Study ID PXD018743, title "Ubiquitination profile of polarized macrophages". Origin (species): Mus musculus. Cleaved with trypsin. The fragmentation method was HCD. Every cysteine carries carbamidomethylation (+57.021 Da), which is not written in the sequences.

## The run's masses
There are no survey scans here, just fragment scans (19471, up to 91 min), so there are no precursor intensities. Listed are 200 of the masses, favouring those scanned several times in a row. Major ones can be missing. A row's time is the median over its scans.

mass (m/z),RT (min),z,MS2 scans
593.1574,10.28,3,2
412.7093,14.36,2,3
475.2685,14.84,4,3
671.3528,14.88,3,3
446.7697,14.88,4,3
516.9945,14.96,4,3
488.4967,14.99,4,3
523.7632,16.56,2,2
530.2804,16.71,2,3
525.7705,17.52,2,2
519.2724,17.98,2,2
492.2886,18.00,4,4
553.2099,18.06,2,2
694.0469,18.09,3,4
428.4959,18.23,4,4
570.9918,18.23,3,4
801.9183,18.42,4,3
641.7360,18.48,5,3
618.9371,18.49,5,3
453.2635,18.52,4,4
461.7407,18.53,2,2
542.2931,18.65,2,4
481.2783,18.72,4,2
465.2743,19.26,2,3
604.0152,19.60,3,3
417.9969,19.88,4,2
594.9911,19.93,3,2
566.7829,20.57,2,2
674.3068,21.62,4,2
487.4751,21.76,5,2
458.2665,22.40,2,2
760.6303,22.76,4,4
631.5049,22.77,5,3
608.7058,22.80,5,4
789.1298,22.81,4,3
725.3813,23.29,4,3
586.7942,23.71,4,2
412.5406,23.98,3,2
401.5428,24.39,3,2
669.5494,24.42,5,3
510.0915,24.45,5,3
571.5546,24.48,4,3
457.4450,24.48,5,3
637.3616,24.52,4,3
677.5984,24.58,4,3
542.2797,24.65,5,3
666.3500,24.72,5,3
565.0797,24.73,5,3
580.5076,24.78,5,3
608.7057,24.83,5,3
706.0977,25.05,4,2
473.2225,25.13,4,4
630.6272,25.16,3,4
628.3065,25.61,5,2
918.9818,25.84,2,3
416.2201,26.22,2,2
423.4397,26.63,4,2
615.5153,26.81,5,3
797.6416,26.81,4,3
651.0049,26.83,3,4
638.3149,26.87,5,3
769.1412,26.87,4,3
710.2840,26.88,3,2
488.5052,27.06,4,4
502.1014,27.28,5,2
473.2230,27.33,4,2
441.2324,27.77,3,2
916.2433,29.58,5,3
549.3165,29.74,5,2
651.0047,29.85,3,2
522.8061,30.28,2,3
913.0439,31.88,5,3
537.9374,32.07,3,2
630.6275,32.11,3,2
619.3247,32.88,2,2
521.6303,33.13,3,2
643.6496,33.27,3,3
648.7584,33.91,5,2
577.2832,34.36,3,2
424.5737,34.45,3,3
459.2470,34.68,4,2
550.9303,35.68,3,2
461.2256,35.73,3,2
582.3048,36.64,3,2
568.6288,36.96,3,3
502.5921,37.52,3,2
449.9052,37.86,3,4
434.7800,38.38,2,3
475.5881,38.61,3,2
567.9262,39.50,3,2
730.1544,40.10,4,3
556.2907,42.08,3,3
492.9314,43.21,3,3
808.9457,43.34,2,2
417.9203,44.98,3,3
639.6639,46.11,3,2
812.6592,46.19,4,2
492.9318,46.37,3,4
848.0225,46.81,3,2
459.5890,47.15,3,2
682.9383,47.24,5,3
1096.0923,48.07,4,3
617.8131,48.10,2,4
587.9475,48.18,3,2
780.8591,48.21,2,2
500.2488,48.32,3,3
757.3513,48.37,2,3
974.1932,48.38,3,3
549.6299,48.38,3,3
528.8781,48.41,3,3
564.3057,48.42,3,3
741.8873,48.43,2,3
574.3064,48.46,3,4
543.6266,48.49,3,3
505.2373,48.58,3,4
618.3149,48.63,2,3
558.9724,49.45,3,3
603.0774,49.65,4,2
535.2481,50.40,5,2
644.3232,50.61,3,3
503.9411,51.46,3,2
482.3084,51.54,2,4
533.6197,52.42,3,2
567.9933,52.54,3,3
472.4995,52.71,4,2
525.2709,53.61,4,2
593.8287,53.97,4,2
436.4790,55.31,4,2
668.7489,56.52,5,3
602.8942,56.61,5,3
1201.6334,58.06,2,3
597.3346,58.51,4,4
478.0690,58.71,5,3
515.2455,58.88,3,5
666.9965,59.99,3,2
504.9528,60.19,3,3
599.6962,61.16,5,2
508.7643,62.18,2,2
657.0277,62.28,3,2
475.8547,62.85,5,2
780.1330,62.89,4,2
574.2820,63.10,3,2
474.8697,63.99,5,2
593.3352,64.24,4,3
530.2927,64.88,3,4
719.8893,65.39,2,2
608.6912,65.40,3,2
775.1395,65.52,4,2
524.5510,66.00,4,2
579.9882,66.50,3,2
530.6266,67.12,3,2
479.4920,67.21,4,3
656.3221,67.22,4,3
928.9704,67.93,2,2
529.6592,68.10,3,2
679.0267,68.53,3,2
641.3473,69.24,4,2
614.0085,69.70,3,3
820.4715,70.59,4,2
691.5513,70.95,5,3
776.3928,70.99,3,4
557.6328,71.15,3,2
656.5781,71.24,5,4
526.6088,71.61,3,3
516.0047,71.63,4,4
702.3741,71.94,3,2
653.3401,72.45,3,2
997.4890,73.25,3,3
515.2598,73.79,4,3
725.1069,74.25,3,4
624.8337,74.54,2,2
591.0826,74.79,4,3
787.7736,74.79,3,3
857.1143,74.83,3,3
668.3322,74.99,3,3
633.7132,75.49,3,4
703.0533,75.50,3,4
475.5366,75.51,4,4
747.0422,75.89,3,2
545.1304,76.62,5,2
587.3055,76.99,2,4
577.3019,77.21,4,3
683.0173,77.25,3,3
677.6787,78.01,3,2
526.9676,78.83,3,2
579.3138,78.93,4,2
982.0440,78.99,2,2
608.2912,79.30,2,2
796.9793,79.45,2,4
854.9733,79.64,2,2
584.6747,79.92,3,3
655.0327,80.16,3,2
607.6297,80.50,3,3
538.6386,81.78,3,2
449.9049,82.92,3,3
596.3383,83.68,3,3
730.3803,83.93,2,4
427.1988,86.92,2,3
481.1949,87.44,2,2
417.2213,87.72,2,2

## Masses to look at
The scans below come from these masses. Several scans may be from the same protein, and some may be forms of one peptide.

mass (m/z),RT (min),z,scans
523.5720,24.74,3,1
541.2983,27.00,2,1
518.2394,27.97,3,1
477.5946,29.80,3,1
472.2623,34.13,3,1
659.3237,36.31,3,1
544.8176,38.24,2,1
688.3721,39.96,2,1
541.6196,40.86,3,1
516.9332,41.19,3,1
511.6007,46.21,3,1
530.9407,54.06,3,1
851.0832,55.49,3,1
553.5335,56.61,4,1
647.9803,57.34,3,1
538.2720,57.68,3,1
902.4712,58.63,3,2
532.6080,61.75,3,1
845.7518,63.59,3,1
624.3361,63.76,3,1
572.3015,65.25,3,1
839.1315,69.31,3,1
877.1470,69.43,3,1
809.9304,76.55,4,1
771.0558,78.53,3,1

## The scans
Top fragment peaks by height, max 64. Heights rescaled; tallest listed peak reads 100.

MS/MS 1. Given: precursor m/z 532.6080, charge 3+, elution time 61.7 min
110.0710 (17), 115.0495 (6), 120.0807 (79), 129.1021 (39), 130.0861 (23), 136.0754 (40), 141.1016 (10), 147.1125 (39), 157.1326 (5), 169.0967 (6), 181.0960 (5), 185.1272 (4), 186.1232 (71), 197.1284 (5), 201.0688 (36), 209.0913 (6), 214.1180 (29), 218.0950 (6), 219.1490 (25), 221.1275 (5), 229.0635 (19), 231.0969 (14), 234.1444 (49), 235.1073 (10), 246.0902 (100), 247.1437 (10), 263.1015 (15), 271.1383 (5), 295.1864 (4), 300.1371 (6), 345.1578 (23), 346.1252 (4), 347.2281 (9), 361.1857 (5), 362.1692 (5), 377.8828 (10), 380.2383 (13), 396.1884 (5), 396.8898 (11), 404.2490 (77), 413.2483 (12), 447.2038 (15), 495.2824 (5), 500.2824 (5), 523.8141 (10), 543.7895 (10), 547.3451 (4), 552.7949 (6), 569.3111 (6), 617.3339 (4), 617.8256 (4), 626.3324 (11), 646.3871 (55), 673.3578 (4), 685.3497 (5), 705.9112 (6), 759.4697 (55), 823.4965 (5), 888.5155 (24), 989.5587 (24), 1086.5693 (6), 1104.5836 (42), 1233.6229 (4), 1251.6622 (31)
Likeliest peptide: MNVFDTELK[+114.0429]GLSK 99%
Identified fragments: y1 = 147.1125 | y2 = 234.1444 | y3 = 347.2281 | y4 = 404.2490 | y5 = 646.3871 | y6 = 759.4697 | y6++ = 380.2383 | y7 = 888.5155 | y8 = 989.5587 | y8++ = 495.2824 | y9 = 1104.5836 | y9++ = 552.7949 | y10 = 1251.6622 | y10++ = 626.3324 | b2 = 246.0902 | b3 = 345.1578 | y1-H2O = 129.1021 | y1-NH3 = 130.0861 | y9-H2O = 1086.5693 | y9-H2O++ = 543.7895 | b2-NH3 = 229.0635 | a2 = 218.0950 | int NV-CO = 186.1232 | int NV = 214.1180 | int VF-CO = 219.1490 | int TE = 231.0969 | int FD-CO = 235.1073 | int VF = 247.1437 | int FD = 263.1015 | int DTE = 346.1252 | int NVF = 361.1857 | int VFD = 362.1692 | int LK[+114.0429]G = 413.2483 | int K[+114.0429]GLS = 500.2824 | immonium F = 120.0807

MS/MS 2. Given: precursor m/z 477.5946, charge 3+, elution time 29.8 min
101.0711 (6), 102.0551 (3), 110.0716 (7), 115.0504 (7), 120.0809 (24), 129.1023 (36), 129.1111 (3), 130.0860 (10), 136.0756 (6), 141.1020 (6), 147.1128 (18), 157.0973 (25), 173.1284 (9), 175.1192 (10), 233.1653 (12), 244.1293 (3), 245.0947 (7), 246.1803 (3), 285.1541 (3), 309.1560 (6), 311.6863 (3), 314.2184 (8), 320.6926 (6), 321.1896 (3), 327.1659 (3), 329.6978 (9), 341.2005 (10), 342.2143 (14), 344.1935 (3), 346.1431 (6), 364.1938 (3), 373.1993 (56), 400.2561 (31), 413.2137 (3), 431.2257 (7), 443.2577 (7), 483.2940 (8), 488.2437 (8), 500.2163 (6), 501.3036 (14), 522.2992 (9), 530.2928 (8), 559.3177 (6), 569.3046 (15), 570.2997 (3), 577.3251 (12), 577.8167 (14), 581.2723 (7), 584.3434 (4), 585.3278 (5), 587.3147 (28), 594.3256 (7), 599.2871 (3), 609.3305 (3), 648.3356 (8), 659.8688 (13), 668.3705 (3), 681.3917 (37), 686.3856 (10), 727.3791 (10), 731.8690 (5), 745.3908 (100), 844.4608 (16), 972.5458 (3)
Likeliest peptide: VGSTK[+114.0429]VPM[+15.9949]TPGVK 99%
Identified fragments: y1 = 147.1128 | y2 = 246.1803 | y4 = 400.2561 | y5 = 501.3036 | y6 = 648.3356 | y7 = 745.3908 | y7++ = 373.1993 | y8 = 844.4608 | y10++ = 594.3256 | b2 = 157.0973 | b3 = 244.1293 | b5 = 587.3147 | b6 = 686.3856 | y1-NH3 = 130.0860 | y5-H2O = 483.2940 | y6-CH4SO = 584.3434 | y7-CH4SO = 681.3917 | y7-H2O = 727.3791 | y7-CH4SO++ = 341.2005 | y7-H2O++ = 364.1938 | b4-H2O = 327.1659 | b5-H2O = 569.3046 | b5-H2O++ = 285.1541 | b6-H2O = 668.3705 | a2 = 129.1023 | a5 = 559.3177 | int PM[+15.9949] = 245.0947 | int K[+114.0429]V-CO = 314.2184 | int K[+114.0429]V = 342.2143 | int TK[+114.0429] = 344.1935 | int PM[+15.9949]T = 346.1431 | int STK[+114.0429]-H2O = 413.2137 | int STK[+114.0429] = 431.2257 | int TK[+114.0429]V = 443.2577 | int GSTK[+114.0429] = 488.2437 | int PM[+15.9949]TPG = 500.2163 | int STK[+114.0429]V = 530.2928 | int PM[+15.9949]TPGV = 599.2871

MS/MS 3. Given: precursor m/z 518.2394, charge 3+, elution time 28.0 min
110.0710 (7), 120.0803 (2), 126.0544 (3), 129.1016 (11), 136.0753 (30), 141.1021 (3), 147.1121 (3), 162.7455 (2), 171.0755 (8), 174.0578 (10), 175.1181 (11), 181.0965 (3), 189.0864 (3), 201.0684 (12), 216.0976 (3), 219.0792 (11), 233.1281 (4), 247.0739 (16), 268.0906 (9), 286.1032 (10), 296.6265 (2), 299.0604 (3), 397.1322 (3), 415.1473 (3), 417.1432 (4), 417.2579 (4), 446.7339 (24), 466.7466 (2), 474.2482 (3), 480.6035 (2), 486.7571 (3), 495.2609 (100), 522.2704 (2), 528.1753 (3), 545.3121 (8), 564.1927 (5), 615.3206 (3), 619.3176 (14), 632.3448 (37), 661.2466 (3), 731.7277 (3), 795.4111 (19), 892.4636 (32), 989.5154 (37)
Likeliest peptide: MDSTEPPYSQK[+114.0429]R 99%
Identified fragments: y1 = 175.1181 | y2 = 417.2579 | y3 = 545.3121 | y4 = 632.3448 | y5 = 795.4111 | y6 = 892.4636 | y6++ = 446.7339 | y7 = 989.5154 | y7++ = 495.2609 | b2 = 247.0739 | b5 = 564.1927 | b6 = 661.2466 | y4-NH3 = 615.3206 | b4-H2O = 417.1432 | a2 = 219.0792 | int ST-H2O = 171.0755 | int ST = 189.0864 | int SQ = 216.0976 | immonium Y = 136.0753

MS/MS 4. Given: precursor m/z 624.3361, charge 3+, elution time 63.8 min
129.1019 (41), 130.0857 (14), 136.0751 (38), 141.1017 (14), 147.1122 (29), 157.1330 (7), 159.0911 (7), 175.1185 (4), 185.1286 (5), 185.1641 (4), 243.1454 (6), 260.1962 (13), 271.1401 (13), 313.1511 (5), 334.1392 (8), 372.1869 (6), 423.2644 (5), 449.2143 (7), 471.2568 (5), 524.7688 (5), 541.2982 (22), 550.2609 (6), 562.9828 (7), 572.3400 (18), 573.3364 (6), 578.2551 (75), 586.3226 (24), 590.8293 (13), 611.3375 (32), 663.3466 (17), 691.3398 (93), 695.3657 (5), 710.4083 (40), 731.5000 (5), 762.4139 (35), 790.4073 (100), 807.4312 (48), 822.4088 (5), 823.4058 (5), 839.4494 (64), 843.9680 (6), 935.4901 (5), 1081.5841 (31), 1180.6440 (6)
Likeliest peptide: RYEEIVK[+114.0429]EVSTYIK 99%
Identified fragments: y1 = 147.1122 | y2 = 260.1962 | y3 = 423.2644 | y5 = 611.3375 | y6 = 710.4083 | y7 = 839.4494 | y8 = 1081.5841 | y8++ = 541.2982 | y9 = 1180.6440 | y9++ = 590.8293 | b3 = 449.2143 | b4 = 578.2551 | b5 = 691.3398 | b6 = 790.4073 | y1-H2O = 129.1019 | y1-NH3 = 130.0857 | a4 = 550.2609 | a5 = 663.3466 | a6 = 762.4139 | int K[+114.0429]E = 372.1869 | int VK[+114.0429]E = 471.2568 | immonium Y = 136.0751

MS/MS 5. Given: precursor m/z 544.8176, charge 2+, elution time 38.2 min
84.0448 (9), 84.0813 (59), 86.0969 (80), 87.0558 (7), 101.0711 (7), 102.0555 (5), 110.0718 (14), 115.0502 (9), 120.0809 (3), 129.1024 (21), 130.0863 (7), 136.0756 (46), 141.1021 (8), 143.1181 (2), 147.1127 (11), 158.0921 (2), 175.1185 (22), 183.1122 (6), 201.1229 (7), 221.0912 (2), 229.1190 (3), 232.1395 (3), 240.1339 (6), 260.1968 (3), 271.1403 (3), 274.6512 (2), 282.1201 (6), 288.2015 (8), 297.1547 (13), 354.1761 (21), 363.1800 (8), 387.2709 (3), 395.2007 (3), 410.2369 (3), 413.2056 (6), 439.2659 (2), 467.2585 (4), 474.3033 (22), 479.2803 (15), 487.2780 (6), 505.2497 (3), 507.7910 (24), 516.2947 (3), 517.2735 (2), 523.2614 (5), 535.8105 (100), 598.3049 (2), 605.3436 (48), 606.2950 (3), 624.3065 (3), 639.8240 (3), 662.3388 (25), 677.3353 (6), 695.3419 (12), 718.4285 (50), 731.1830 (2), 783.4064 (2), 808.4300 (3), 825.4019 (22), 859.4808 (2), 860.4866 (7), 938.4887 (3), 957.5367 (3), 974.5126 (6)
Likeliest peptide: QK[+114.0429]IMSVIR 99%
Identified fragments: y1 = 175.1185 | y2 = 288.2015 | y3 = 387.2709 | y4 = 474.3033 | y5 = 605.3436 | y6 = 718.4285 | y1-NH3 = 158.0921 | b2-NH3 = 354.1761 | b3-NH3 = 467.2585 | b4-NH3 = 598.3049 | a1 = 101.0711 | precursor-H2O++ = 535.8105 | immonium Q-NH3 = 84.0448 | immonium L/I = 86.0969

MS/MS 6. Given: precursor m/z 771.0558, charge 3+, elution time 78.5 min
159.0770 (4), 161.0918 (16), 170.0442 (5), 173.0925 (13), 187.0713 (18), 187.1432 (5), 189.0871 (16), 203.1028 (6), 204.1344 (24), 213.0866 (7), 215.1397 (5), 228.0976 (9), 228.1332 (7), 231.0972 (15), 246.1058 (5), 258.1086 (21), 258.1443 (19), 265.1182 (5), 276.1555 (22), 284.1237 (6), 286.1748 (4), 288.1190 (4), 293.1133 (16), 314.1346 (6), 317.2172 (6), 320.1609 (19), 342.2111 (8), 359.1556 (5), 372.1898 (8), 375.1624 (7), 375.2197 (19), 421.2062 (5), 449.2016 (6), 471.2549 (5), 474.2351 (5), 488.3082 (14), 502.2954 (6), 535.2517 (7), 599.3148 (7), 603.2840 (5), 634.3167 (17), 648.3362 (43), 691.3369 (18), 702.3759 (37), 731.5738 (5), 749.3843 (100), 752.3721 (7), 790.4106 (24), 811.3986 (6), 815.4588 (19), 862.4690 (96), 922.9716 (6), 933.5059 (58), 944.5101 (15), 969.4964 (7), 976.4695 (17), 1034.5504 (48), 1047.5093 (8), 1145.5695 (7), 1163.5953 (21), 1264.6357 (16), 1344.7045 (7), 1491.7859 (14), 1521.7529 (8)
Likeliest peptide: GVYEK[+114.0429]VGEATETALTCLVEK 99%
Identified fragments: y2 = 276.1555 | y3 = 375.2197 | y4 = 488.3082 | y5 = 648.3362 | y6 = 749.3843 | y7 = 862.4690 | y8 = 933.5059 | y9 = 1034.5504 | y10 = 1163.5953 | y11 = 1264.6357 | y14 = 1521.7529 | b3 = 320.1609 | b4 = 449.2016 | b5 = 691.3369 | b6 = 790.4106 | b8 = 976.4695 | b9 = 1047.5093 | y2-H2O = 258.1443 | y10-H2O = 1145.5695 | y14-H2O++ = 752.3721 | y16-H2O++ = 922.9716 | a4 = 421.2062 | int GE-CO = 159.0770 | int AT = 173.0925 | int GE = 187.0713 | int LT-CO = 187.1432 | int TE-CO = 203.1028 | int TE-H2O = 213.0866 | int LT = 215.1397 | int TE = 231.0972 | int GEA = 258.1086 | int YE-CO = 265.1182 | int TAL = 286.1748 | int YE = 293.1133 | int K[+114.0429]V = 342.2111 | int GEAT = 359.1556 | int EK[+114.0429] = 372.1898 | int EK[+114.0429]V = 471.2549 | int TCLV = 474.2351 | int YEK[+114.0429] = 535.2517 | int VYEK[+114.0429] = 634.3167

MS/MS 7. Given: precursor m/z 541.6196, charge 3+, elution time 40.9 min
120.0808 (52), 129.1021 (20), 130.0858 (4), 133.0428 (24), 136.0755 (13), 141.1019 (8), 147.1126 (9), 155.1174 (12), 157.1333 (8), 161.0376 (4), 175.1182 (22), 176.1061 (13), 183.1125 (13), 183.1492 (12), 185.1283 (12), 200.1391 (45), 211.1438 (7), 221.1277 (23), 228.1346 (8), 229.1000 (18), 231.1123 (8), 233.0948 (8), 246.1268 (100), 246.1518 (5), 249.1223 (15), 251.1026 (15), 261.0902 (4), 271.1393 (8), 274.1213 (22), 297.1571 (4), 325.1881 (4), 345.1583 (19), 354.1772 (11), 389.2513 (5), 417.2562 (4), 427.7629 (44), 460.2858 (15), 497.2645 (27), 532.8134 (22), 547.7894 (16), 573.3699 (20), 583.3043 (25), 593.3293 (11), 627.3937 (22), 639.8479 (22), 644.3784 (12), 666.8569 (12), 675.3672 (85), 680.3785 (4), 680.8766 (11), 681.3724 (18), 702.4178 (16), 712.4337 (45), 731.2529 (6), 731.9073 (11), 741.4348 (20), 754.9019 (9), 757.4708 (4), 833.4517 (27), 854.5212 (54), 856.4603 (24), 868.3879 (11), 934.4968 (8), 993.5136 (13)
Likeliest peptide: CLALATHDNPLK[+114.0429]R 99%
Identified fragments: y1 = 175.1182 | y2 = 417.2562 | y4 = 627.3937 | y5 = 741.4348 | y6 = 856.4603 | y7 = 993.5136 | y7++ = 497.2645 | y8++ = 547.7894 | y9++ = 583.3043 | y10++ = 639.8479 | y11++ = 675.3672 | y12++ = 731.9073 | b2 = 274.1213 | b3 = 345.1583 | y11-NH3++ = 666.8569 | a1 = 133.0428 | a2 = 246.1268 | int NPL = 325.1881

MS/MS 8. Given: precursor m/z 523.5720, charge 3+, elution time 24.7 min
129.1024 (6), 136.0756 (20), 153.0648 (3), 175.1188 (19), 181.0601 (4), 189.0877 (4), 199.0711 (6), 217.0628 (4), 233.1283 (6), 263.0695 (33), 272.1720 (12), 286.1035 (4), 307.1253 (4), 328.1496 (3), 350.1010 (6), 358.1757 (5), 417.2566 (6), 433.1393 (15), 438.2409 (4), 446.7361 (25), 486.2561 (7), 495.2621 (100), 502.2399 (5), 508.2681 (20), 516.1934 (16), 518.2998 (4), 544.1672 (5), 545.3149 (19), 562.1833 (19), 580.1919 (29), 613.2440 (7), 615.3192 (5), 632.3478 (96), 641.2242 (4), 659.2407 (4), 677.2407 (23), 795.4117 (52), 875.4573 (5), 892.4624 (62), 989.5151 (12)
Relative to scan 3, the neutral mass is about 16.00 Da heavier. Recurring here: scan 3's y2, y3, y4, y5, y6, y6++, y7 and y7++. Moved by the same mass: scan 3's b2 to 263.0695, b5 to 580.1919, b6 to 677.2407.
Likeliest peptide: M[+15.9949]DSTEPPYSQK[+114.0429]R 99%
Identified fragments: y1 = 175.1188 | y2 = 417.2566 | y3 = 545.3149 | y4 = 632.3478 | y5 = 795.4117 | y6 = 892.4624 | y6++ = 446.7361 | y7 = 989.5151 | y7++ = 495.2621 | b2 = 263.0695 | b3 = 350.1010 | b5 = 580.1919 | b6 = 677.2407 | y4-NH3 = 615.3192 | y7-H2O++ = 486.2561 | b2-CH4SO = 199.0711 | b3-CH4SO = 286.1035 | b4-H2O = 433.1393 | b5-CH4SO = 516.1934 | b5-H2O = 562.1833 | b6-CH4SO = 613.2440 | precursor-CH4SO+++ = 502.2399 | int ST = 189.0877 | int TEP = 328.1496 | int PPY = 358.1757 | immonium Y = 136.0756

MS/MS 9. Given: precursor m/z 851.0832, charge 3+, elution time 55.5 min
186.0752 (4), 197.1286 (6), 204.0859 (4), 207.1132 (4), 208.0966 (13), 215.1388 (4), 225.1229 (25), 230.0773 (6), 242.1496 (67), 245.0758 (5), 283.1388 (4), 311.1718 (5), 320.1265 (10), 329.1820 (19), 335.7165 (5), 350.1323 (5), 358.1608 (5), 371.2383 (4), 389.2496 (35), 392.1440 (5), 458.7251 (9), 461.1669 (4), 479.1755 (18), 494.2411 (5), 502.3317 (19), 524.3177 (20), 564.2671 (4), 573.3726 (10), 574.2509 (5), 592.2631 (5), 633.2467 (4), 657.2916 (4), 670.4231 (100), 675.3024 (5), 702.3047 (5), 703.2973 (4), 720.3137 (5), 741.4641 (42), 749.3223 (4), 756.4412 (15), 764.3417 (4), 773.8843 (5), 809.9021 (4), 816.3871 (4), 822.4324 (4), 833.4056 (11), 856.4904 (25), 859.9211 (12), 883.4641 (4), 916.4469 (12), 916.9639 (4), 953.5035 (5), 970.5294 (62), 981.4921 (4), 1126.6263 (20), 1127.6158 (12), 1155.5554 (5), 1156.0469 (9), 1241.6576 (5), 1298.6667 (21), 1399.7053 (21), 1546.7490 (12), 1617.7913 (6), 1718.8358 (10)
Likeliest peptide: LQSFDEITAM[+15.9949]TGDGVNDAPALK[+114.0429]K 99%
Identified fragments: y2 = 389.2496 | y3 = 502.3317 | y4 = 573.3726 | y5 = 670.4231 | y5++ = 335.7165 | y6 = 741.4641 | y6++ = 371.2383 | y7 = 856.4904 | y8 = 970.5294 | y10 = 1126.6263 | y11 = 1241.6576 | y12 = 1298.6667 | y13 = 1399.7053 | y14 = 1546.7490 | y14++ = 773.8843 | y15 = 1617.7913 | y16 = 1718.8358 | y16++ = 859.9211 | y21++ = 1155.5554 | b2 = 242.1496 | b3 = 329.1820 | b6 = 720.3137 | b7 = 833.4056 | y8-NH3 = 953.5035 | b2-NH3 = 225.1229 | b3-H2O = 311.1718 | b5-NH3 = 574.2509 | b6-H2O = 702.3047 | b6-NH3 = 703.2973 | b7-NH3 = 816.3871 | int IT-H2O = 197.1286 | int IT = 215.1388 | int ND = 230.0773 | int DE = 245.0758 | int TAM[+15.9949] = 320.1265 | int SFD = 350.1323 | int DEI = 358.1608 | int FDE = 392.1440 | int SFDE = 479.1755 | int PALK[+114.0429] = 524.3177 | y21++ M+1 = 1156.0469

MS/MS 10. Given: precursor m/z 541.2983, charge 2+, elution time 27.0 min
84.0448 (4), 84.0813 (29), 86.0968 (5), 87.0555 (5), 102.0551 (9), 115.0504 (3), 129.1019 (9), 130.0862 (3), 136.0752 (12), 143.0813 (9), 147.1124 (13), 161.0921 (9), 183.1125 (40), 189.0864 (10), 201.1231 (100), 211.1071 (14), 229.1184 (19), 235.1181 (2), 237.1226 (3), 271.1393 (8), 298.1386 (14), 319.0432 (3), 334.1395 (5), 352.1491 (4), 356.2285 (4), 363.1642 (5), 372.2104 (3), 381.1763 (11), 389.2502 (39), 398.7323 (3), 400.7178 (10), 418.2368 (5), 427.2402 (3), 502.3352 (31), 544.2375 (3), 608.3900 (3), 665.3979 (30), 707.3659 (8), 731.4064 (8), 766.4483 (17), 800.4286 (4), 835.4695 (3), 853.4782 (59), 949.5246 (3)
Likeliest peptide: EVSTYIK[+114.0429]K 99%
Identified fragments: y1 = 147.1124 | y2 = 389.2502 | y3 = 502.3352 | y4 = 665.3979 | y5 = 766.4483 | y6 = 853.4782 | y6++ = 427.2402 | b2 = 229.1184 | y1-H2O = 129.1019 | y1-NH3 = 130.0862 | y6-H2O = 835.4695 | y6-H2O++ = 418.2368 | b2-H2O = 211.1071 | b3-H2O = 298.1386 | a1 = 102.0551 | a2 = 201.1231 | int ST-CO = 161.0921 | int ST = 189.0864 | int STY-H2O = 334.1395 | int STY = 352.1491 | int IK[+114.0429] = 356.2285 | immonium E-H2O = 84.0448 | immonium K-NH3 = 84.0813 | immonium L/I = 86.0968 | immonium Y = 136.0752

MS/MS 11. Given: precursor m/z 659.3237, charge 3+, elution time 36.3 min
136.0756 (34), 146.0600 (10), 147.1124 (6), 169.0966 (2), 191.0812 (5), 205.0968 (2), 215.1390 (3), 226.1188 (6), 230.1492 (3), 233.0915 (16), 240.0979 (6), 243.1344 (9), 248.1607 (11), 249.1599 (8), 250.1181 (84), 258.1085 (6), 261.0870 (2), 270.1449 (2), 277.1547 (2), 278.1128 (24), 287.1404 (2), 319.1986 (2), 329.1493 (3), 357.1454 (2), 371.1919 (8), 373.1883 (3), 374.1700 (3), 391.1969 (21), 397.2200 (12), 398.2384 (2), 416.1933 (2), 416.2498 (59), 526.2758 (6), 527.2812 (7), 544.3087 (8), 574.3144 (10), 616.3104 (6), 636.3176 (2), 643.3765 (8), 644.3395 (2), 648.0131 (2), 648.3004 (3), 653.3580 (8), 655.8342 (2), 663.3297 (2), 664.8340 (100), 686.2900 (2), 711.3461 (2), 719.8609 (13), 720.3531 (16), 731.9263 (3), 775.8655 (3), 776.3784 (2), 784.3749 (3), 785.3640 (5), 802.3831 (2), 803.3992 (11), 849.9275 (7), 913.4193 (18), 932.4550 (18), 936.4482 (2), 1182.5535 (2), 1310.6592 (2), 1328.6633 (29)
Likeliest peptide: NYLEQPGK[+114.0429]ECVQPATK 99%
Identified fragments: y1 = 147.1124 | y2 = 248.1607 | y3 = 319.1986 | y4 = 416.2498 | y5 = 544.3087 | y6 = 643.3765 | y7 = 803.3992 | y8 = 932.4550 | y10++ = 616.3104 | y11 = 1328.6633 | y11++ = 664.8340 | y14++ = 849.9275 | b2 = 278.1128 | b3 = 391.1969 | b5 = 648.3004 | y2-H2O = 230.1492 | y4-H2O = 398.2384 | y5-NH3 = 527.2812 | y11-H2O = 1310.6592 | y11-H2O++ = 655.8342 | y12-H2O++ = 719.8609 | y12-NH3++ = 720.3531 | b2-NH3 = 261.0870 | b3-H2O = 373.1883 | b3-NH3 = 374.1700 | a2 = 250.1181 | int PA = 169.0966 | int LE-CO = 215.1390 | int QP = 226.1188 | int EQ-H2O = 240.0979 | int LE = 243.1344 | int YL-CO = 249.1599 | int EQ = 258.1085 | int PAT = 270.1449 | int YL = 277.1547 | int LEQ = 371.1919 | int PGK[+114.0429] = 397.2200 | int PGK[+114.0429]EC = 686.2900 | int PGK[+114.0429]ECV = 785.3640 | immonium Y = 136.0756

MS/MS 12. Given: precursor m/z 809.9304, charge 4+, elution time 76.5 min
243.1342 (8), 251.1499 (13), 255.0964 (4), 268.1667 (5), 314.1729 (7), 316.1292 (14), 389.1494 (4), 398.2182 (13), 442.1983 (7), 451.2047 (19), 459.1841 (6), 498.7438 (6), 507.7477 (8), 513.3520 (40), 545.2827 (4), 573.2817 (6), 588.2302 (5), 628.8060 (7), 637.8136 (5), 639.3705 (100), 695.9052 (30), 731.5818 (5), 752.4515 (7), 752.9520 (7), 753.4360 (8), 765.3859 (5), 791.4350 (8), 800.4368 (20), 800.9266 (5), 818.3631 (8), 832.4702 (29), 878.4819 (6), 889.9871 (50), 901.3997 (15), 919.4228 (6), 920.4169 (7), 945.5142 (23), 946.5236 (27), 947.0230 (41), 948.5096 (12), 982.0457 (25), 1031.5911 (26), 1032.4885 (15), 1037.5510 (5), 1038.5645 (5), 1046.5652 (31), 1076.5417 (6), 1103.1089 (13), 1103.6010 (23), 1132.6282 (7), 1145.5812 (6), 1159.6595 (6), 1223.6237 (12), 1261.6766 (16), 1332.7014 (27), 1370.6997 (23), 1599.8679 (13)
Likeliest peptide: K[+114.0429]DGSASGTTLLEALDCILPPTRPTDKPLR 90%
Identified fragments: y4 = 513.3520 | y11++ = 639.3705 | y12++ = 695.9052 | y13++ = 752.4515 | y14++ = 832.4702 | y15++ = 889.9871 | y16++ = 946.5236 | y17++ = 982.0457 | y18++ = 1046.5652 | y19++ = 1103.1089 | y20++ = 1159.6595 | b8 = 818.3631 | b9 = 919.4228 | b10 = 1032.4885 | b11 = 1145.5812 | b12++ = 637.8136 | y18-H2O++ = 1037.5510 | b9-H2O = 901.3997 | b9-H2O++ = 451.2047 | b10-H2O++ = 507.7477 | b12-H2O++ = 628.8060 | int LE = 243.1342 | int LEA = 314.1729 | int LDC = 389.1494 | y13++ M+1 = 752.9520 | y16++ M+1 = 947.0230 | y19++ M+1 = 1103.6010

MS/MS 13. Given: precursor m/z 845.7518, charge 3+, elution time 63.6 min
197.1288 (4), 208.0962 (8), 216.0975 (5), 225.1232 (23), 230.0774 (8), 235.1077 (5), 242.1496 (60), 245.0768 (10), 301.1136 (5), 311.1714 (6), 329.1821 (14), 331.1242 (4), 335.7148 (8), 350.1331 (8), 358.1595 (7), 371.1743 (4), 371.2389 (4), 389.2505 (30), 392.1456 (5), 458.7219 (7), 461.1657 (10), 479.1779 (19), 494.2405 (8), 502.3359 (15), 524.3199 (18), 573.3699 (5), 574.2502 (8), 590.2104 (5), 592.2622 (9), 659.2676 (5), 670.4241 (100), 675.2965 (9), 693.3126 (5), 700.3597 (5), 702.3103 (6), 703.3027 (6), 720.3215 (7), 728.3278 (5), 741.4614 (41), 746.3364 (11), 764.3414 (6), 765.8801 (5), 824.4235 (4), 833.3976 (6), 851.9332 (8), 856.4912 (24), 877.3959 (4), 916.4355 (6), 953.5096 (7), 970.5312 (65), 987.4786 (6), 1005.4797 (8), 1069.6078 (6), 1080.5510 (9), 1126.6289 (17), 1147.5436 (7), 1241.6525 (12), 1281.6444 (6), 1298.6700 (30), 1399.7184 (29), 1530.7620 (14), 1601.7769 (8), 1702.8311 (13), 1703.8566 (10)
Compared with scan 9, this peptide measures about 15.99 Da lighter. Recurring here: that scan's y6, y6++, y7, y8, y10, y11, y12 and y13. Moved by the same mass, divided by the ion's charge: scan 9's y14 to 1530.7620, y14++ to 765.8801, y15 to 1601.7769, y16 to 1702.8311, y16++ to 851.9332.
Likeliest peptide: LQSFDEITAMTGDGVNDAPALK[+114.0429]K 99%
Identified fragments: y2 = 389.2505 | y3 = 502.3359 | y4 = 573.3699 | y5 = 670.4241 | y5++ = 335.7148 | y6 = 741.4614 | y6++ = 371.2389 | y7 = 856.4912 | y8 = 970.5312 | y9 = 1069.6078 | y10 = 1126.6289 | y11 = 1241.6525 | y12 = 1298.6700 | y13 = 1399.7184 | y13++ = 700.3597 | y14 = 1530.7620 | y14++ = 765.8801 | y15 = 1601.7769 | y16 = 1702.8311 | y16++ = 851.9332 | y21++ = 1147.5436 | b2 = 242.1496 | b3 = 329.1821 | b6 = 720.3215 | b7 = 833.3976 | b9 = 1005.4797 | y8-NH3 = 953.5096 | y12-NH3 = 1281.6444 | b2-NH3 = 225.1232 | b3-H2O = 311.1714 | b5-NH3 = 574.2502 | b6-H2O = 702.3103 | b6-NH3 = 703.3027 | b8-H2O = 916.4355 | b9-H2O = 987.4786 | int QS = 216.0975 | int ND = 230.0774 | int SF = 235.1077 | int DE = 245.0768 | int NDA = 301.1136 | int TGDG = 331.1242 | int SFD = 350.1331 | int DEI = 358.1595 | int FDE = 392.1456 | int SFDE = 479.1779 | int PALK[+114.0429] = 524.3199

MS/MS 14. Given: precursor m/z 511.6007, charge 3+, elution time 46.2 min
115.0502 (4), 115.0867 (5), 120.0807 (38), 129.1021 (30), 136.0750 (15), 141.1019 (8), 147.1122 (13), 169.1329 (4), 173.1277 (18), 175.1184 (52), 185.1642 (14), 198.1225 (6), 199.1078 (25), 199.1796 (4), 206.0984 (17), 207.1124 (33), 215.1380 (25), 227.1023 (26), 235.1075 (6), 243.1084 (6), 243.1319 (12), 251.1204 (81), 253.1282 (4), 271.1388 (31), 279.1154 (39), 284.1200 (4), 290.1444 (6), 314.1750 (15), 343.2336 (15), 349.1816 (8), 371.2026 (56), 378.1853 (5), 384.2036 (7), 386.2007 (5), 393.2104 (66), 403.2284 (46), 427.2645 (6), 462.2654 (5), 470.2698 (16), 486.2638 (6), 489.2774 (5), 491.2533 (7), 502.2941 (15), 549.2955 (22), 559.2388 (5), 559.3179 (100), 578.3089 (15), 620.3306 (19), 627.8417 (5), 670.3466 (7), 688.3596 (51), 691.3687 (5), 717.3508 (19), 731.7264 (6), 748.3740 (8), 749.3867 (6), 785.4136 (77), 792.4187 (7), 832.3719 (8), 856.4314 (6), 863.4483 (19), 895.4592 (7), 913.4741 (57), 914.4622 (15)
Likeliest peptide: MFVK[+114.0429]GAPEGVIDR 99%
Identified fragments: y1 = 175.1184 | y2 = 290.1444 | y3 = 403.2284 | y4 = 502.2941 | y5 = 559.3179 | y6 = 688.3596 | y7 = 785.4136 | y7++ = 393.2104 | y9 = 913.4741 | y10++ = 578.3089 | y11++ = 627.8417 | b2 = 279.1154 | b3 = 378.1853 | b6 = 748.3740 | y3-NH3 = 386.2007 | y6-H2O = 670.3466 | y7-H2O++ = 384.2036 | y9-H2O = 895.4592 | a2 = 251.1204 | int PE-CO = 199.1078 | int PE = 227.1023 | int K[+114.0429]GA = 371.2026 | int VK[+114.0429]GA = 470.2698 | int FVK[+114.0429] = 489.2774 | immonium F = 120.0807

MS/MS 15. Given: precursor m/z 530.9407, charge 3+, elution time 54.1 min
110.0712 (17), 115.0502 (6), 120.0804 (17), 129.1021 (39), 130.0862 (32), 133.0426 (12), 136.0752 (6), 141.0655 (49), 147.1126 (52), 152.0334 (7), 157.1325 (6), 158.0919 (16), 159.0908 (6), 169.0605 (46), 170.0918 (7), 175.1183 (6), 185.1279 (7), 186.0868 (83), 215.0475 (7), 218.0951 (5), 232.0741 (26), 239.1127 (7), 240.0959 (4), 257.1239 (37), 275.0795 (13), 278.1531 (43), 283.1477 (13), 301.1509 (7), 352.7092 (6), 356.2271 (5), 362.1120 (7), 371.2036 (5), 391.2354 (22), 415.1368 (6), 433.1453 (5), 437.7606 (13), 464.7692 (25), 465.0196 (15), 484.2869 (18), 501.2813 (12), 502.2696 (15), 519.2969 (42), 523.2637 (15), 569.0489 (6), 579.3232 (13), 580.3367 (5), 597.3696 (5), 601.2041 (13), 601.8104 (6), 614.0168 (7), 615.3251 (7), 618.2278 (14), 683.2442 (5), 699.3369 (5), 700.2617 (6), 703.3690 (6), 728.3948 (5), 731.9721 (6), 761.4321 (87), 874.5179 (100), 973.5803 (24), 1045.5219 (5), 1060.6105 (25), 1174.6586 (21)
Likeliest peptide: ANACNSVIK[+114.0429]QLMK 99%
Identified fragments: y1 = 147.1126 | y2 = 278.1531 | y3 = 391.2354 | y4 = 519.2969 | y5 = 761.4321 | y6 = 874.5179 | y6++ = 437.7606 | y7 = 973.5803 | y8 = 1060.6105 | y9 = 1174.6586 | y11++ = 703.3690 | b2 = 186.0868 | b3 = 257.1239 | b6 = 618.2278 | y1-H2O = 129.1021 | y1-NH3 = 130.0862 | y4-H2O = 501.2813 | y4-NH3 = 502.2696 | y9-NH3++ = 579.3232 | b2-NH3 = 169.0605 | b3-H2O = 239.1127 | b3-NH3 = 240.0959 | b6-NH3 = 601.2041 | b7-NH3 = 700.2617 | a2 = 158.0919 | int AC = 232.0741 | int CN = 275.0795 | int NSV = 301.1509 | int IK[+114.0429] = 356.2271 | int CNS = 362.1120 | int K[+114.0429]Q = 371.2036 | int IK[+114.0429]Q = 484.2869 | int IK[+114.0429]QL = 597.3696 | int K[+114.0429]QLM = 615.3251 | immonium C(cam) = 133.0426

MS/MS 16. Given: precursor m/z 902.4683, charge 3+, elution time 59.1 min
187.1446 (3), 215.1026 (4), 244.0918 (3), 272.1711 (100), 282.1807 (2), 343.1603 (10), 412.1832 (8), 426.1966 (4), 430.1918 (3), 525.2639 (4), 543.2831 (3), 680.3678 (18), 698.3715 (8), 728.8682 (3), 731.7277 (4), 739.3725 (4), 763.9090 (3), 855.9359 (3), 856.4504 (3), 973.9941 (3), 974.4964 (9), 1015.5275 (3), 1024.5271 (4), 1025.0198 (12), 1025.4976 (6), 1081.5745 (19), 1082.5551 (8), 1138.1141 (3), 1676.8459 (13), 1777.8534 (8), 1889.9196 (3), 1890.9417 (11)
Likeliest peptide: VDQSILTGESVSVIK[+114.0429]HTDPVPDPR as its M+2 isotope 90%
Identified fragments: y2 = 272.1711 | y6 = 680.3678 | y17++ = 973.9941 | y18++ = 1024.5271 | b2 = 215.1026 | b3 = 343.1603 | b4 = 430.1918 | b5 = 543.2831 | y18-H2O++ = 1015.5275 | b4-H2O = 412.1832 | b5-H2O = 525.2639 | int DQ = 244.0918 | y17++ M+1 = 974.4964 | y18++ M+1 = 1025.0198

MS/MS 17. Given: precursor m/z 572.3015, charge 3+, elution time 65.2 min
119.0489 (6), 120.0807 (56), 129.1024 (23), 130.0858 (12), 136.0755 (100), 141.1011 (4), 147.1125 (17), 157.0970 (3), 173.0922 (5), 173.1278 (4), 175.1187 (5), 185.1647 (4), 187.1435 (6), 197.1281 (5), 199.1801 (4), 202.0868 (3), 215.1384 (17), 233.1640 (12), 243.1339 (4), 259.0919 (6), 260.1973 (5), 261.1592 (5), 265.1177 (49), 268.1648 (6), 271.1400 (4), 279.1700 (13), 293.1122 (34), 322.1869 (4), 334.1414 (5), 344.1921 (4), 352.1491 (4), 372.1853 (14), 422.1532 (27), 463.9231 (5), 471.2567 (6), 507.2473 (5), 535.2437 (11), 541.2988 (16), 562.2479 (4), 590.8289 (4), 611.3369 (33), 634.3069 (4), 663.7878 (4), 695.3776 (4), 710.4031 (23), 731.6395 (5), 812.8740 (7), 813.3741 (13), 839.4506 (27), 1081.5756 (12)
Against scan 4, the neutral mass is about 156.10 Da lighter. The peaks in common include that scan's y1, y2, y5, y6, y7, y8, y8++ and y9++. Shifted by that mass: scan 4's b3 to 293.1122 (b2 here), b4 to 422.1532 (b3 here), b5 to 535.2437 (b4 here), b6 to 634.3069 (b5 here).
Likeliest peptide: YEEIVK[+114.0429]EVSTYIK 99%
Identified fragments: y1 = 147.1125 | y2 = 260.1973 | y5 = 611.3369 | y6 = 710.4031 | y7 = 839.4506 | y8 = 1081.5756 | y8++ = 541.2988 | y9++ = 590.8289 | b2 = 293.1122 | b3 = 422.1532 | b4 = 535.2437 | b5 = 634.3069 | y1-H2O = 129.1024 | y1-NH3 = 130.0858 | a2 = 265.1177 | a4 = 507.2473 | int EI-CO = 215.1384 | int EI = 243.1339 | int EE = 259.0919 | int STY-H2O = 334.1414 | int K[+114.0429]E-CO = 344.1921 | int STY = 352.1491 | int K[+114.0429]E = 372.1853 | int VK[+114.0429]E = 471.2567 | immonium Y = 136.0755

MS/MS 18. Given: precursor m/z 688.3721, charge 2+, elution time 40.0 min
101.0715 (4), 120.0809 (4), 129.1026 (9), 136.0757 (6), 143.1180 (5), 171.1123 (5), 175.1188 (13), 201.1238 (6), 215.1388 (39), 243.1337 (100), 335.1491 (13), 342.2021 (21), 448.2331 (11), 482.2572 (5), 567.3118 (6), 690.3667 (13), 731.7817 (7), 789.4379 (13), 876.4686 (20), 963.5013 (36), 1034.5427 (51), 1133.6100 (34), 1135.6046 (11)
Likeliest peptide: IEVASSVK[+114.0429]LCR 99%
Identified fragments: y1 = 175.1188 | y2 = 335.1491 | y3 = 448.2331 | y4 = 690.3667 | y5 = 789.4379 | y6 = 876.4686 | y7 = 963.5013 | y7++ = 482.2572 | y8 = 1034.5427 | y9 = 1133.6100 | y9++ = 567.3118 | b2 = 243.1337 | b3 = 342.2021 | a2 = 215.1388 | int VA-CO = 143.1180 | int VA = 171.1123

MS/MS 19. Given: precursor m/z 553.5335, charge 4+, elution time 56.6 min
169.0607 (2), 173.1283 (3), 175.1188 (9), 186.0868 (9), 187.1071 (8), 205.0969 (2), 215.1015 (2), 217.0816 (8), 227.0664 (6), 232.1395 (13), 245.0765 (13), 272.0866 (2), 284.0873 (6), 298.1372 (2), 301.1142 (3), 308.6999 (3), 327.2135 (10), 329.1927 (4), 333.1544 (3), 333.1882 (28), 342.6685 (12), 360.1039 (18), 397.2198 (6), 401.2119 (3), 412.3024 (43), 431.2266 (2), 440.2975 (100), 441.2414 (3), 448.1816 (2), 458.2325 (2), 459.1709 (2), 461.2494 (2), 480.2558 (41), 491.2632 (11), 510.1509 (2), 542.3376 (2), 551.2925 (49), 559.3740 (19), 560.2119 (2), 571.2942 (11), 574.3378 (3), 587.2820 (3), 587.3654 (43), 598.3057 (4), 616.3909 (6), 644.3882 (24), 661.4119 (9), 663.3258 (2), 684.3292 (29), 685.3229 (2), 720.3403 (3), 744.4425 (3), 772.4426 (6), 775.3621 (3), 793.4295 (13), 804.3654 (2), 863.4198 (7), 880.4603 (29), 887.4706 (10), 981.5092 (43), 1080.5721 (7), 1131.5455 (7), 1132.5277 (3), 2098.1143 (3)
Likeliest peptide: RIGIFGQDEDVTSK[+114.0429]AFTGR 99%
Identified fragments: y1 = 175.1188 | y2 = 232.1395 | y3 = 333.1882 | y4 = 480.2558 | y5 = 551.2925 | y6 = 793.4295 | y6++ = 397.2198 | y7 = 880.4603 | y8 = 981.5092 | y8++ = 491.2632 | y9 = 1080.5721 | y10++ = 598.3057 | y12++ = 720.3403 | b3 = 327.2135 | b4 = 440.2975 | b5 = 587.3654 | b6 = 644.3882 | b7 = 772.4426 | b8 = 887.4706 | b10 = 1131.5455 | y13-H2O++ = 775.3621 | y14-NH3++ = 804.3654 | a4 = 412.3024 | a5 = 559.3740 | a6 = 616.3909 | int GQ = 186.0868 | int DV-CO = 187.1071 | int FG = 205.0969 | int DV = 215.1015 | int DE-CO = 217.0816 | int DE-H2O = 227.0664 | int DE = 245.0765 | int GQD = 301.1142 | int FGQ = 333.1544 | int DED = 360.1039 | int SK[+114.0429]A = 401.2119 | int TSK[+114.0429] = 431.2266 | int FGQD = 448.1816 | int DEDV = 459.1709 | int K[+114.0429]AF = 461.2494

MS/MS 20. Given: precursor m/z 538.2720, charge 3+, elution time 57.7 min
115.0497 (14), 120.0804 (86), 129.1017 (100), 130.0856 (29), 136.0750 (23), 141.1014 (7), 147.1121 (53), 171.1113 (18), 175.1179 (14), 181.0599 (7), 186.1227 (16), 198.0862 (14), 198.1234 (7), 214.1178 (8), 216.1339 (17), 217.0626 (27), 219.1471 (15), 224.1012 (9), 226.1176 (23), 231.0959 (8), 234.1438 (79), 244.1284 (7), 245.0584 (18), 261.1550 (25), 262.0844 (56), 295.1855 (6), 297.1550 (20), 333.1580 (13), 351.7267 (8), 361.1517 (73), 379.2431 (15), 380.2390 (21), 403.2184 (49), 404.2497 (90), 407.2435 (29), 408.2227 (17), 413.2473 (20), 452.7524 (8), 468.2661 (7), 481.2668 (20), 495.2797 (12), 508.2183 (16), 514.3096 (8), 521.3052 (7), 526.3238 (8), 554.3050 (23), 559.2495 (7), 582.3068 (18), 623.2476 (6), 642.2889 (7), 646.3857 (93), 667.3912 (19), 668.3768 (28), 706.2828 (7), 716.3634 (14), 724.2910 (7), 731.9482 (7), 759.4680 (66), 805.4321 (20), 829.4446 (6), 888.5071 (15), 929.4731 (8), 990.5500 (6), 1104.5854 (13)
Likeliest peptide: M[+15.9949]NVFDTELK[+114.0429]GLSK as its M+1 isotope 99%
Identified fragments: y1 = 147.1121 | y2 = 234.1438 | y4 = 404.2497 | y5 = 646.3857 | y6 = 759.4680 | y6++ = 380.2390 | y7 = 888.5071 | y8++ = 495.2797 | y9 = 1104.5854 | b2 = 262.0844 | b3 = 361.1517 | b4 = 508.2183 | b5 = 623.2476 | b6 = 724.2910 | y1-H2O = 129.1017 | y1-NH3 = 130.0856 | y2-H2O = 216.1339 | b2-CH4SO = 198.0862 | b2-NH3 = 245.0584 | b3-CH4SO = 297.1550 | b5-CH4SO = 559.2495 | b6-H2O = 706.2828 | a3 = 333.1580 | int GL = 171.1113 | int NV-CO = 186.1227 | int NV = 214.1178 | int TE = 231.0959 | int LK[+114.0429]G = 413.2473 | immonium F = 120.0804

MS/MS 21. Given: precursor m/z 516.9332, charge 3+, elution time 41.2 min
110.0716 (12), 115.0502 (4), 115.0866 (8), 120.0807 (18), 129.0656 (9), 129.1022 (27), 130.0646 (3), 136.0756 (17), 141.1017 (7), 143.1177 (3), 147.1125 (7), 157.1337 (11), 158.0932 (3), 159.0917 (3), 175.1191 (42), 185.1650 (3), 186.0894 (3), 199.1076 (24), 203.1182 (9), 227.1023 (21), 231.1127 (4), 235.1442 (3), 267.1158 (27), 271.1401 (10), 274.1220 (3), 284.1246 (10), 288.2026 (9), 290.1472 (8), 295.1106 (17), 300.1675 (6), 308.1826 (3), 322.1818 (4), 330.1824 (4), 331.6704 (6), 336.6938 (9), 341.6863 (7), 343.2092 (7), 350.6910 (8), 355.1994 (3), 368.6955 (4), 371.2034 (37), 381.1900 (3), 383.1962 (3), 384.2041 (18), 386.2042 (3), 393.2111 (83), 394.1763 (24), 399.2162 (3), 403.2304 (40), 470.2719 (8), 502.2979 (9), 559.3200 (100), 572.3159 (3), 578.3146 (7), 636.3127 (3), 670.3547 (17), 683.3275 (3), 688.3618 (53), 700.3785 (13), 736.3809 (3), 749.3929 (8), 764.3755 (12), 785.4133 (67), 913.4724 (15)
Compared with scan 14, this peptide measures about 16.00 Da heavier. Recurring here: that scan's y3, y4, y5, y6, y7, y7++, y9 and y10++. Shifted by that mass: that scan's b2 to 295.1106, b3 to 394.1763, b6 to 764.3755.
Likeliest peptide: M[+15.9949]FVK[+114.0429]GAPEGVIDR 99%
Identified fragments: y1 = 175.1191 | y2 = 290.1472 | y3 = 403.2304 | y4 = 502.2979 | y5 = 559.3200 | y6 = 688.3618 | y7 = 785.4133 | y7++ = 393.2111 | y9 = 913.4724 | y10++ = 578.3146 | b2 = 295.1106 | b3 = 394.1763 | b4 = 636.3127 | b6 = 764.3755 | y1-NH3 = 158.0932 | y3-NH3 = 386.2042 | y6-H2O = 670.3547 | y7-H2O++ = 384.2041 | b2-CH4SO = 231.1127 | b3-CH4SO = 330.1824 | b4-CH4SO = 572.3159 | b6-CH4SO = 700.3785 | a2 = 267.1158 | a6 = 736.3809 | int GA = 129.0656 | int PE-CO = 199.1076 | int PE = 227.1023 | int PEG = 284.1246 | int K[+114.0429]G = 300.1675 | int K[+114.0429]GA = 371.2034 | int VK[+114.0429]GA = 470.2719 | immonium F = 120.0807

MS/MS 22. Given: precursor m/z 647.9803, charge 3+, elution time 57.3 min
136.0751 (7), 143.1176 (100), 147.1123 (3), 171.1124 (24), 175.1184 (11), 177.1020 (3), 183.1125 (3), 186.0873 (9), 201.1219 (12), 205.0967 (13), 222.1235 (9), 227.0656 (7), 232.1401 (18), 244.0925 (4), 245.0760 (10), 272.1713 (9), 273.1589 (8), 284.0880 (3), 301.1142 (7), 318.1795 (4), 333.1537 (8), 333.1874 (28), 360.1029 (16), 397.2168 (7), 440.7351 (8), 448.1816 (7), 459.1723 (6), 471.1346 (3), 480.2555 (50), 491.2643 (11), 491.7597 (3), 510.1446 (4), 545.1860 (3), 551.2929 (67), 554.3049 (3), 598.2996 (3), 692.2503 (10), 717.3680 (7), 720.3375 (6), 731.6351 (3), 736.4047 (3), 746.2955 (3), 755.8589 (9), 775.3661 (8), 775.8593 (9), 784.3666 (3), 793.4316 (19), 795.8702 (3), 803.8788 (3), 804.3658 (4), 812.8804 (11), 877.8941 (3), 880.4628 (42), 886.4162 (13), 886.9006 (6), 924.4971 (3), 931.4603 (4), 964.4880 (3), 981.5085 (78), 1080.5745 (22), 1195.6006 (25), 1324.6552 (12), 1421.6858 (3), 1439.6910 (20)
Compared with scan 19, this peptide measures about 269.19 Da lighter. Recurring here: scan 19's y6, y6++, y7, y8, y8++, y9, y10++ and y12++. Moved by the same mass: scan 19's b4 to 171.1124 (b2 here), b5 to 318.1795 (b3 here).
Likeliest peptide: GIFGQDEDVTSK[+114.0429]AFTGR 99%
Identified fragments: y1 = 175.1184 | y2 = 232.1401 | y3 = 333.1874 | y4 = 480.2555 | y5 = 551.2929 | y6 = 793.4316 | y6++ = 397.2168 | y7 = 880.4628 | y7++ = 440.7351 | y8 = 981.5085 | y8++ = 491.2643 | y9 = 1080.5745 | y10 = 1195.6006 | y10++ = 598.2996 | y11 = 1324.6552 | y12 = 1439.6910 | y12++ = 720.3375 | y13++ = 784.3666 | y14++ = 812.8804 | y15++ = 886.4162 | b2 = 171.1124 | b3 = 318.1795 | y8-NH3 = 964.4880 | y13-H2O++ = 775.3661 | y13-NH3++ = 775.8593 | y14-H2O++ = 803.8788 | y14-NH3++ = 804.3658 | y15-NH3++ = 877.8941 | a2 = 143.1176 | int FG-CO = 177.1020 | int VT-H2O = 183.1125 | int GQ = 186.0873 | int VT = 201.1219 | int FG = 205.0967 | int DE-H2O = 227.0656 | int QD = 244.0925 | int DE = 245.0760 | int GQD = 301.1142 | int FGQ = 333.1537 | int DED = 360.1029 | int FGQD = 448.1816 | int DEDV = 459.1723

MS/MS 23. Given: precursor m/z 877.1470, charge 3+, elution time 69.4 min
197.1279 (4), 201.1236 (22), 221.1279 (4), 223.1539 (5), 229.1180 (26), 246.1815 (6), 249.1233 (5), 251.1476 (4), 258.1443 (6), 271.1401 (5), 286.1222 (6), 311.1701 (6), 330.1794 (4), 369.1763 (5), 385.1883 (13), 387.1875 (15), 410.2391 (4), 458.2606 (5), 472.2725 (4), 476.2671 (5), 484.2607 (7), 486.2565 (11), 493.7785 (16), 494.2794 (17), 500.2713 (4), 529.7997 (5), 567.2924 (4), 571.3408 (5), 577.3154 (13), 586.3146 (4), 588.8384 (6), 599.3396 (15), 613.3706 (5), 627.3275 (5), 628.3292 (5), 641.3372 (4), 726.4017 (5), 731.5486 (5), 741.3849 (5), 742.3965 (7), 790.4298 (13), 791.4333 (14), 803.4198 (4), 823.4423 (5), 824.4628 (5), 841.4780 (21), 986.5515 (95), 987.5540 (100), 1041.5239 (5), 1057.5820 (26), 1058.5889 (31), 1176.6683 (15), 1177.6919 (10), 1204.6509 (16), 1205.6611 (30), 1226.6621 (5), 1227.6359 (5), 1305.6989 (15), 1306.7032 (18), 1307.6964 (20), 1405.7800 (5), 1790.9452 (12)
Likeliest peptide: VETGVLK[+114.0429]PGMVVTFAPVNVTTEVK 99%
Identified fragments: y2 = 246.1815 | y4 = 476.2671 | y5 = 577.3154 | y7 = 790.4298 | y9 = 986.5515 | y9++ = 493.7785 | y10 = 1057.5820 | y11 = 1204.6509 | y12 = 1305.6989 | b2 = 229.1180 | b4 = 387.1875 | b5 = 486.2565 | b6 = 599.3396 | b7 = 841.4780 | y4-H2O = 458.2606 | y6-NH3++ = 330.1794 | b4-H2O = 369.1763 | b12-H2O = 1306.7032 | b12-NH3 = 1307.6964 | a2 = 201.1236 | a6 = 571.3408 | int PV = 197.1279 | int TF-CO = 221.1279 | int TF = 249.1233 | int TGV = 258.1443 | int PGM = 286.1222 | int PVN = 311.1701 | int PGMV = 385.1883 | int PVNV = 410.2391 | int PGMVV = 484.2607 | y9++ M+1 = 494.2794 | y9 M+1 = 987.5540 | y10 M+1 = 1058.5889

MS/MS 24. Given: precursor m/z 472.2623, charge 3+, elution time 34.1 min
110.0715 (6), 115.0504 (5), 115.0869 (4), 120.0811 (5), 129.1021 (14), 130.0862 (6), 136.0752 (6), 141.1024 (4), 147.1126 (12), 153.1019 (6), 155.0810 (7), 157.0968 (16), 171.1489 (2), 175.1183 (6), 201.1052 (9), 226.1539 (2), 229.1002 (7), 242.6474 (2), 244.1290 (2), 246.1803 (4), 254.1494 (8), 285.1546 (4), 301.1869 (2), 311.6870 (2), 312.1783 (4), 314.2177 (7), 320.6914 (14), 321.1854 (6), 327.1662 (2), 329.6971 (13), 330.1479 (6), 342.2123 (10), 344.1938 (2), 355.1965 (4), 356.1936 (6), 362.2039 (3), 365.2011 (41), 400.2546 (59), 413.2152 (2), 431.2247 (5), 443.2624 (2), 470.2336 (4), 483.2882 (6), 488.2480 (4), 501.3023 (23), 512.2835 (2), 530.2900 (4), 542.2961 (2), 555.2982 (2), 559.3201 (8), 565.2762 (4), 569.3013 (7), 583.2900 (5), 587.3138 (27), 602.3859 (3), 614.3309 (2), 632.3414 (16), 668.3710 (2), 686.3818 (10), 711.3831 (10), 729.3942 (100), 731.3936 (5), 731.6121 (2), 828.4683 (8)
Compared with scan 2, the neutral mass is about 16.00 Da lighter. The peaks in common include scan 2's b2, b3, b5, b6, y1, y2, y4 and y5. Shifted by that mass, divided by the ion's charge: scan 2's y6 to 632.3414, y7 to 729.3942, y7++ to 365.2011, y8 to 828.4683.
Likeliest peptide: VGSTK[+114.0429]VPMTPGVK 99%
Identified fragments: y1 = 147.1126 | y2 = 246.1803 | y4 = 400.2546 | y5 = 501.3023 | y6 = 632.3414 | y7 = 729.3942 | y7++ = 365.2011 | y8 = 828.4683 | b2 = 157.0968 | b3 = 244.1290 | b5 = 587.3138 | b6 = 686.3818 | y1-NH3 = 130.0862 | y5-H2O = 483.2882 | y6-H2O = 614.3309 | y7-H2O = 711.3831 | y7-H2O++ = 356.1936 | b4-H2O = 327.1662 | b5-H2O = 569.3013 | b5-H2O++ = 285.1546 | b6-H2O = 668.3710 | a2 = 129.1021 | a5 = 559.3201 | int PG = 155.0810 | int PM-CO = 201.1052 | int PM = 229.1002 | int PGV = 254.1494 | int K[+114.0429]V-CO = 314.2177 | int PMT = 330.1479 | int K[+114.0429]V = 342.2123 | int TK[+114.0429] = 344.1938 | int TPGV = 355.1965 | int STK[+114.0429]-H2O = 413.2152 | int STK[+114.0429] = 431.2247 | int TK[+114.0429]V = 443.2624 | int GSTK[+114.0429] = 488.2480 | int STK[+114.0429]V = 530.2900 | int PMTPGV = 583.2900

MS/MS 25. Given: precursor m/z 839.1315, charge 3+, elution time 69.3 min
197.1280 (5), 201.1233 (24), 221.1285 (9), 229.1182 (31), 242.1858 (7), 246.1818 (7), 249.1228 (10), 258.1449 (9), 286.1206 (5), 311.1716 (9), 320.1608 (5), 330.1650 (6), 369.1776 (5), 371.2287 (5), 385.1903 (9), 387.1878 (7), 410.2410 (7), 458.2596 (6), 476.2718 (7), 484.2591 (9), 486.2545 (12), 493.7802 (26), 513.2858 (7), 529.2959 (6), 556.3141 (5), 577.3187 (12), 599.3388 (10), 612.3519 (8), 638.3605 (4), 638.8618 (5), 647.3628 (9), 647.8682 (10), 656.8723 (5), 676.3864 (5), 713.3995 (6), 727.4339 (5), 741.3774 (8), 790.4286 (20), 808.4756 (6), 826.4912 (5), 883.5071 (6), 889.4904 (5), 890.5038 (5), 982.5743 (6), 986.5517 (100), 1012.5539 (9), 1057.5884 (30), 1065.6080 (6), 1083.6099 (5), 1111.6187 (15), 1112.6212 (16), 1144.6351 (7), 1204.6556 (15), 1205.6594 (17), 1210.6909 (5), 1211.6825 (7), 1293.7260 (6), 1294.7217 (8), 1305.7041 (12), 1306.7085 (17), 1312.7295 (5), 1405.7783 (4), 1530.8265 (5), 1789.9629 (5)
Compared with scan 23, the neutral mass is about 114.05 Da lighter. Shared peaks include scan 23's y4, y5, y7, y9, y9++, y10, y11 and y12. Moved by the same mass: scan 23's b7 to 727.4339.
Likeliest peptide: VETGVLKPGMVVTFAPVNVTTEVK 99%
Identified fragments: y2 = 246.1818 | y4 = 476.2718 | y5 = 577.3187 | y6 = 676.3864 | y7 = 790.4286 | y8 = 889.4904 | y9 = 986.5517 | y9++ = 493.7802 | y10 = 1057.5884 | y10++ = 529.2959 | y11 = 1204.6556 | y12 = 1305.7041 | b2 = 229.1182 | b3 = 330.1650 | b4 = 387.1878 | b5 = 486.2545 | b6 = 599.3388 | b7 = 727.4339 | b10 = 1012.5539 | b11 = 1111.6187 | b11++ = 556.3141 | b12 = 1210.6909 | y4-H2O = 458.2596 | b4-H2O = 369.1776 | b13-H2O = 1293.7260 | b13-H2O++ = 647.3628 | a2 = 201.1233 | int PV = 197.1280 | int TF-CO = 221.1285 | int LK = 242.1858 | int TF = 249.1228 | int TGV = 258.1449 | int PGM = 286.1206 | int PVN = 311.1716 | int TFA = 320.1608 | int TGVL = 371.2287 | int PGMV = 385.1903 | int PVNV = 410.2410 | int PGMVV = 484.2591 | b13-H2O++ M+1 = 647.8682 | b11 M+1 = 1112.6212 | y11 M+1 = 1205.6594 | b13-H2O M+1 = 1294.7217 | y12 M+1 = 1306.7085

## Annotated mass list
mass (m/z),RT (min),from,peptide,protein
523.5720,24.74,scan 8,M[+15.9949]DSTEPPYSQK[+114.0429]R,Eef1a1
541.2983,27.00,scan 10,EVSTYIK[+114.0429]K,Eef1a1
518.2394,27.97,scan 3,MDSTEPPYSQK[+114.0429]R,Eef1a1
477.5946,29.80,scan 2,VGSTK[+114.0429]VPM[+15.9949]TPGVK,Atp2a2
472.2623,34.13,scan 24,VGSTK[+114.0429]VPMTPGVK,Atp2a2
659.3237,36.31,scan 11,NYLEQPGK[+114.0429]ECVQPATK,Atp2a2
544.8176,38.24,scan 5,QK[+114.0429]IMSVIR,Atp2a2
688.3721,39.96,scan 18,IEVASSVK[+114.0429]LCR,Atp2a2
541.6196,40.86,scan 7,CLALATHDNPLK[+114.0429]R,Atp2a2
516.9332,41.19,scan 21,M[+15.9949]FVK[+114.0429]GAPEGVIDR,Atp2a2 (or a close relative)
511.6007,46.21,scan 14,MFVK[+114.0429]GAPEGVIDR,Atp2a2 (or a close relative)
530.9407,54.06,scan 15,ANACNSVIK[+114.0429]QLMK,Atp2a2
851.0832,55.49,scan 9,LQSFDEITAM[+15.9949]TGDGVNDAPALK[+114.0429]K,Atp2a2
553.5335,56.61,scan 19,RIGIFGQDEDVTSK[+114.0429]AFTGR,Atp2a2
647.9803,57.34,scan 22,GIFGQDEDVTSK[+114.0429]AFTGR,Atp2a2
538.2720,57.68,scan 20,M[+15.9949]NVFDTELK[+114.0429]GLSK as its M+1 isotope,Atp2a2
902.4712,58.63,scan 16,VDQSILTGESVSVIK[+114.0429]HTDPVPDPR as its M+2 isotope,Atp2a2 (or a close relative)
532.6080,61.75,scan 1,MNVFDTELK[+114.0429]GLSK,Atp2a2
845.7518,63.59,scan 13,LQSFDEITAMTGDGVNDAPALK[+114.0429]K,Atp2a2
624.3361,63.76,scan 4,RYEEIVK[+114.0429]EVSTYIK,Eef1a1
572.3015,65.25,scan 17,YEEIVK[+114.0429]EVSTYIK,Eef1a1
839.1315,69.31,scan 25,VETGVLKPGMVVTFAPVNVTTEVK,Eef1a1
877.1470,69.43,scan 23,VETGVLK[+114.0429]PGMVVTFAPVNVTTEVK,Eef1a1
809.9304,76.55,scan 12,K[+114.0429]DGSASGTTLLEALDCILPPTRPTDKPLR,Eef1a1
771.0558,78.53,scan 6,GVYEK[+114.0429]VGEATETALTCLVEK,Atp2a2 (or a close relative)

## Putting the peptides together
- Scans 1, 2, 5, 6, 7, 9, 11, 13, 14, 15, 16, 18, 19, 20, 21, 22 and 24: 13 peptides of Sarcoplasmic/endoplasmic reticulum calcium ATPase 2 (Atp2a2, O55143). These scans cover residues 175-198, 432-464, 468-480, 511-523, 529-549, 560-572, 604-614, 637-655, 690-712 and 989-1004 of its 1044 residues. 3 of the peptides could also come from a close relative.
- Scans 3, 4, 8, 10, 12, 17, 23 and 25: 6 peptides of Elongation factor 1-alpha 1 (Eef1a1, P10126). These scans cover residues 155-180, 219-247 and 267-290 of its 462 residues.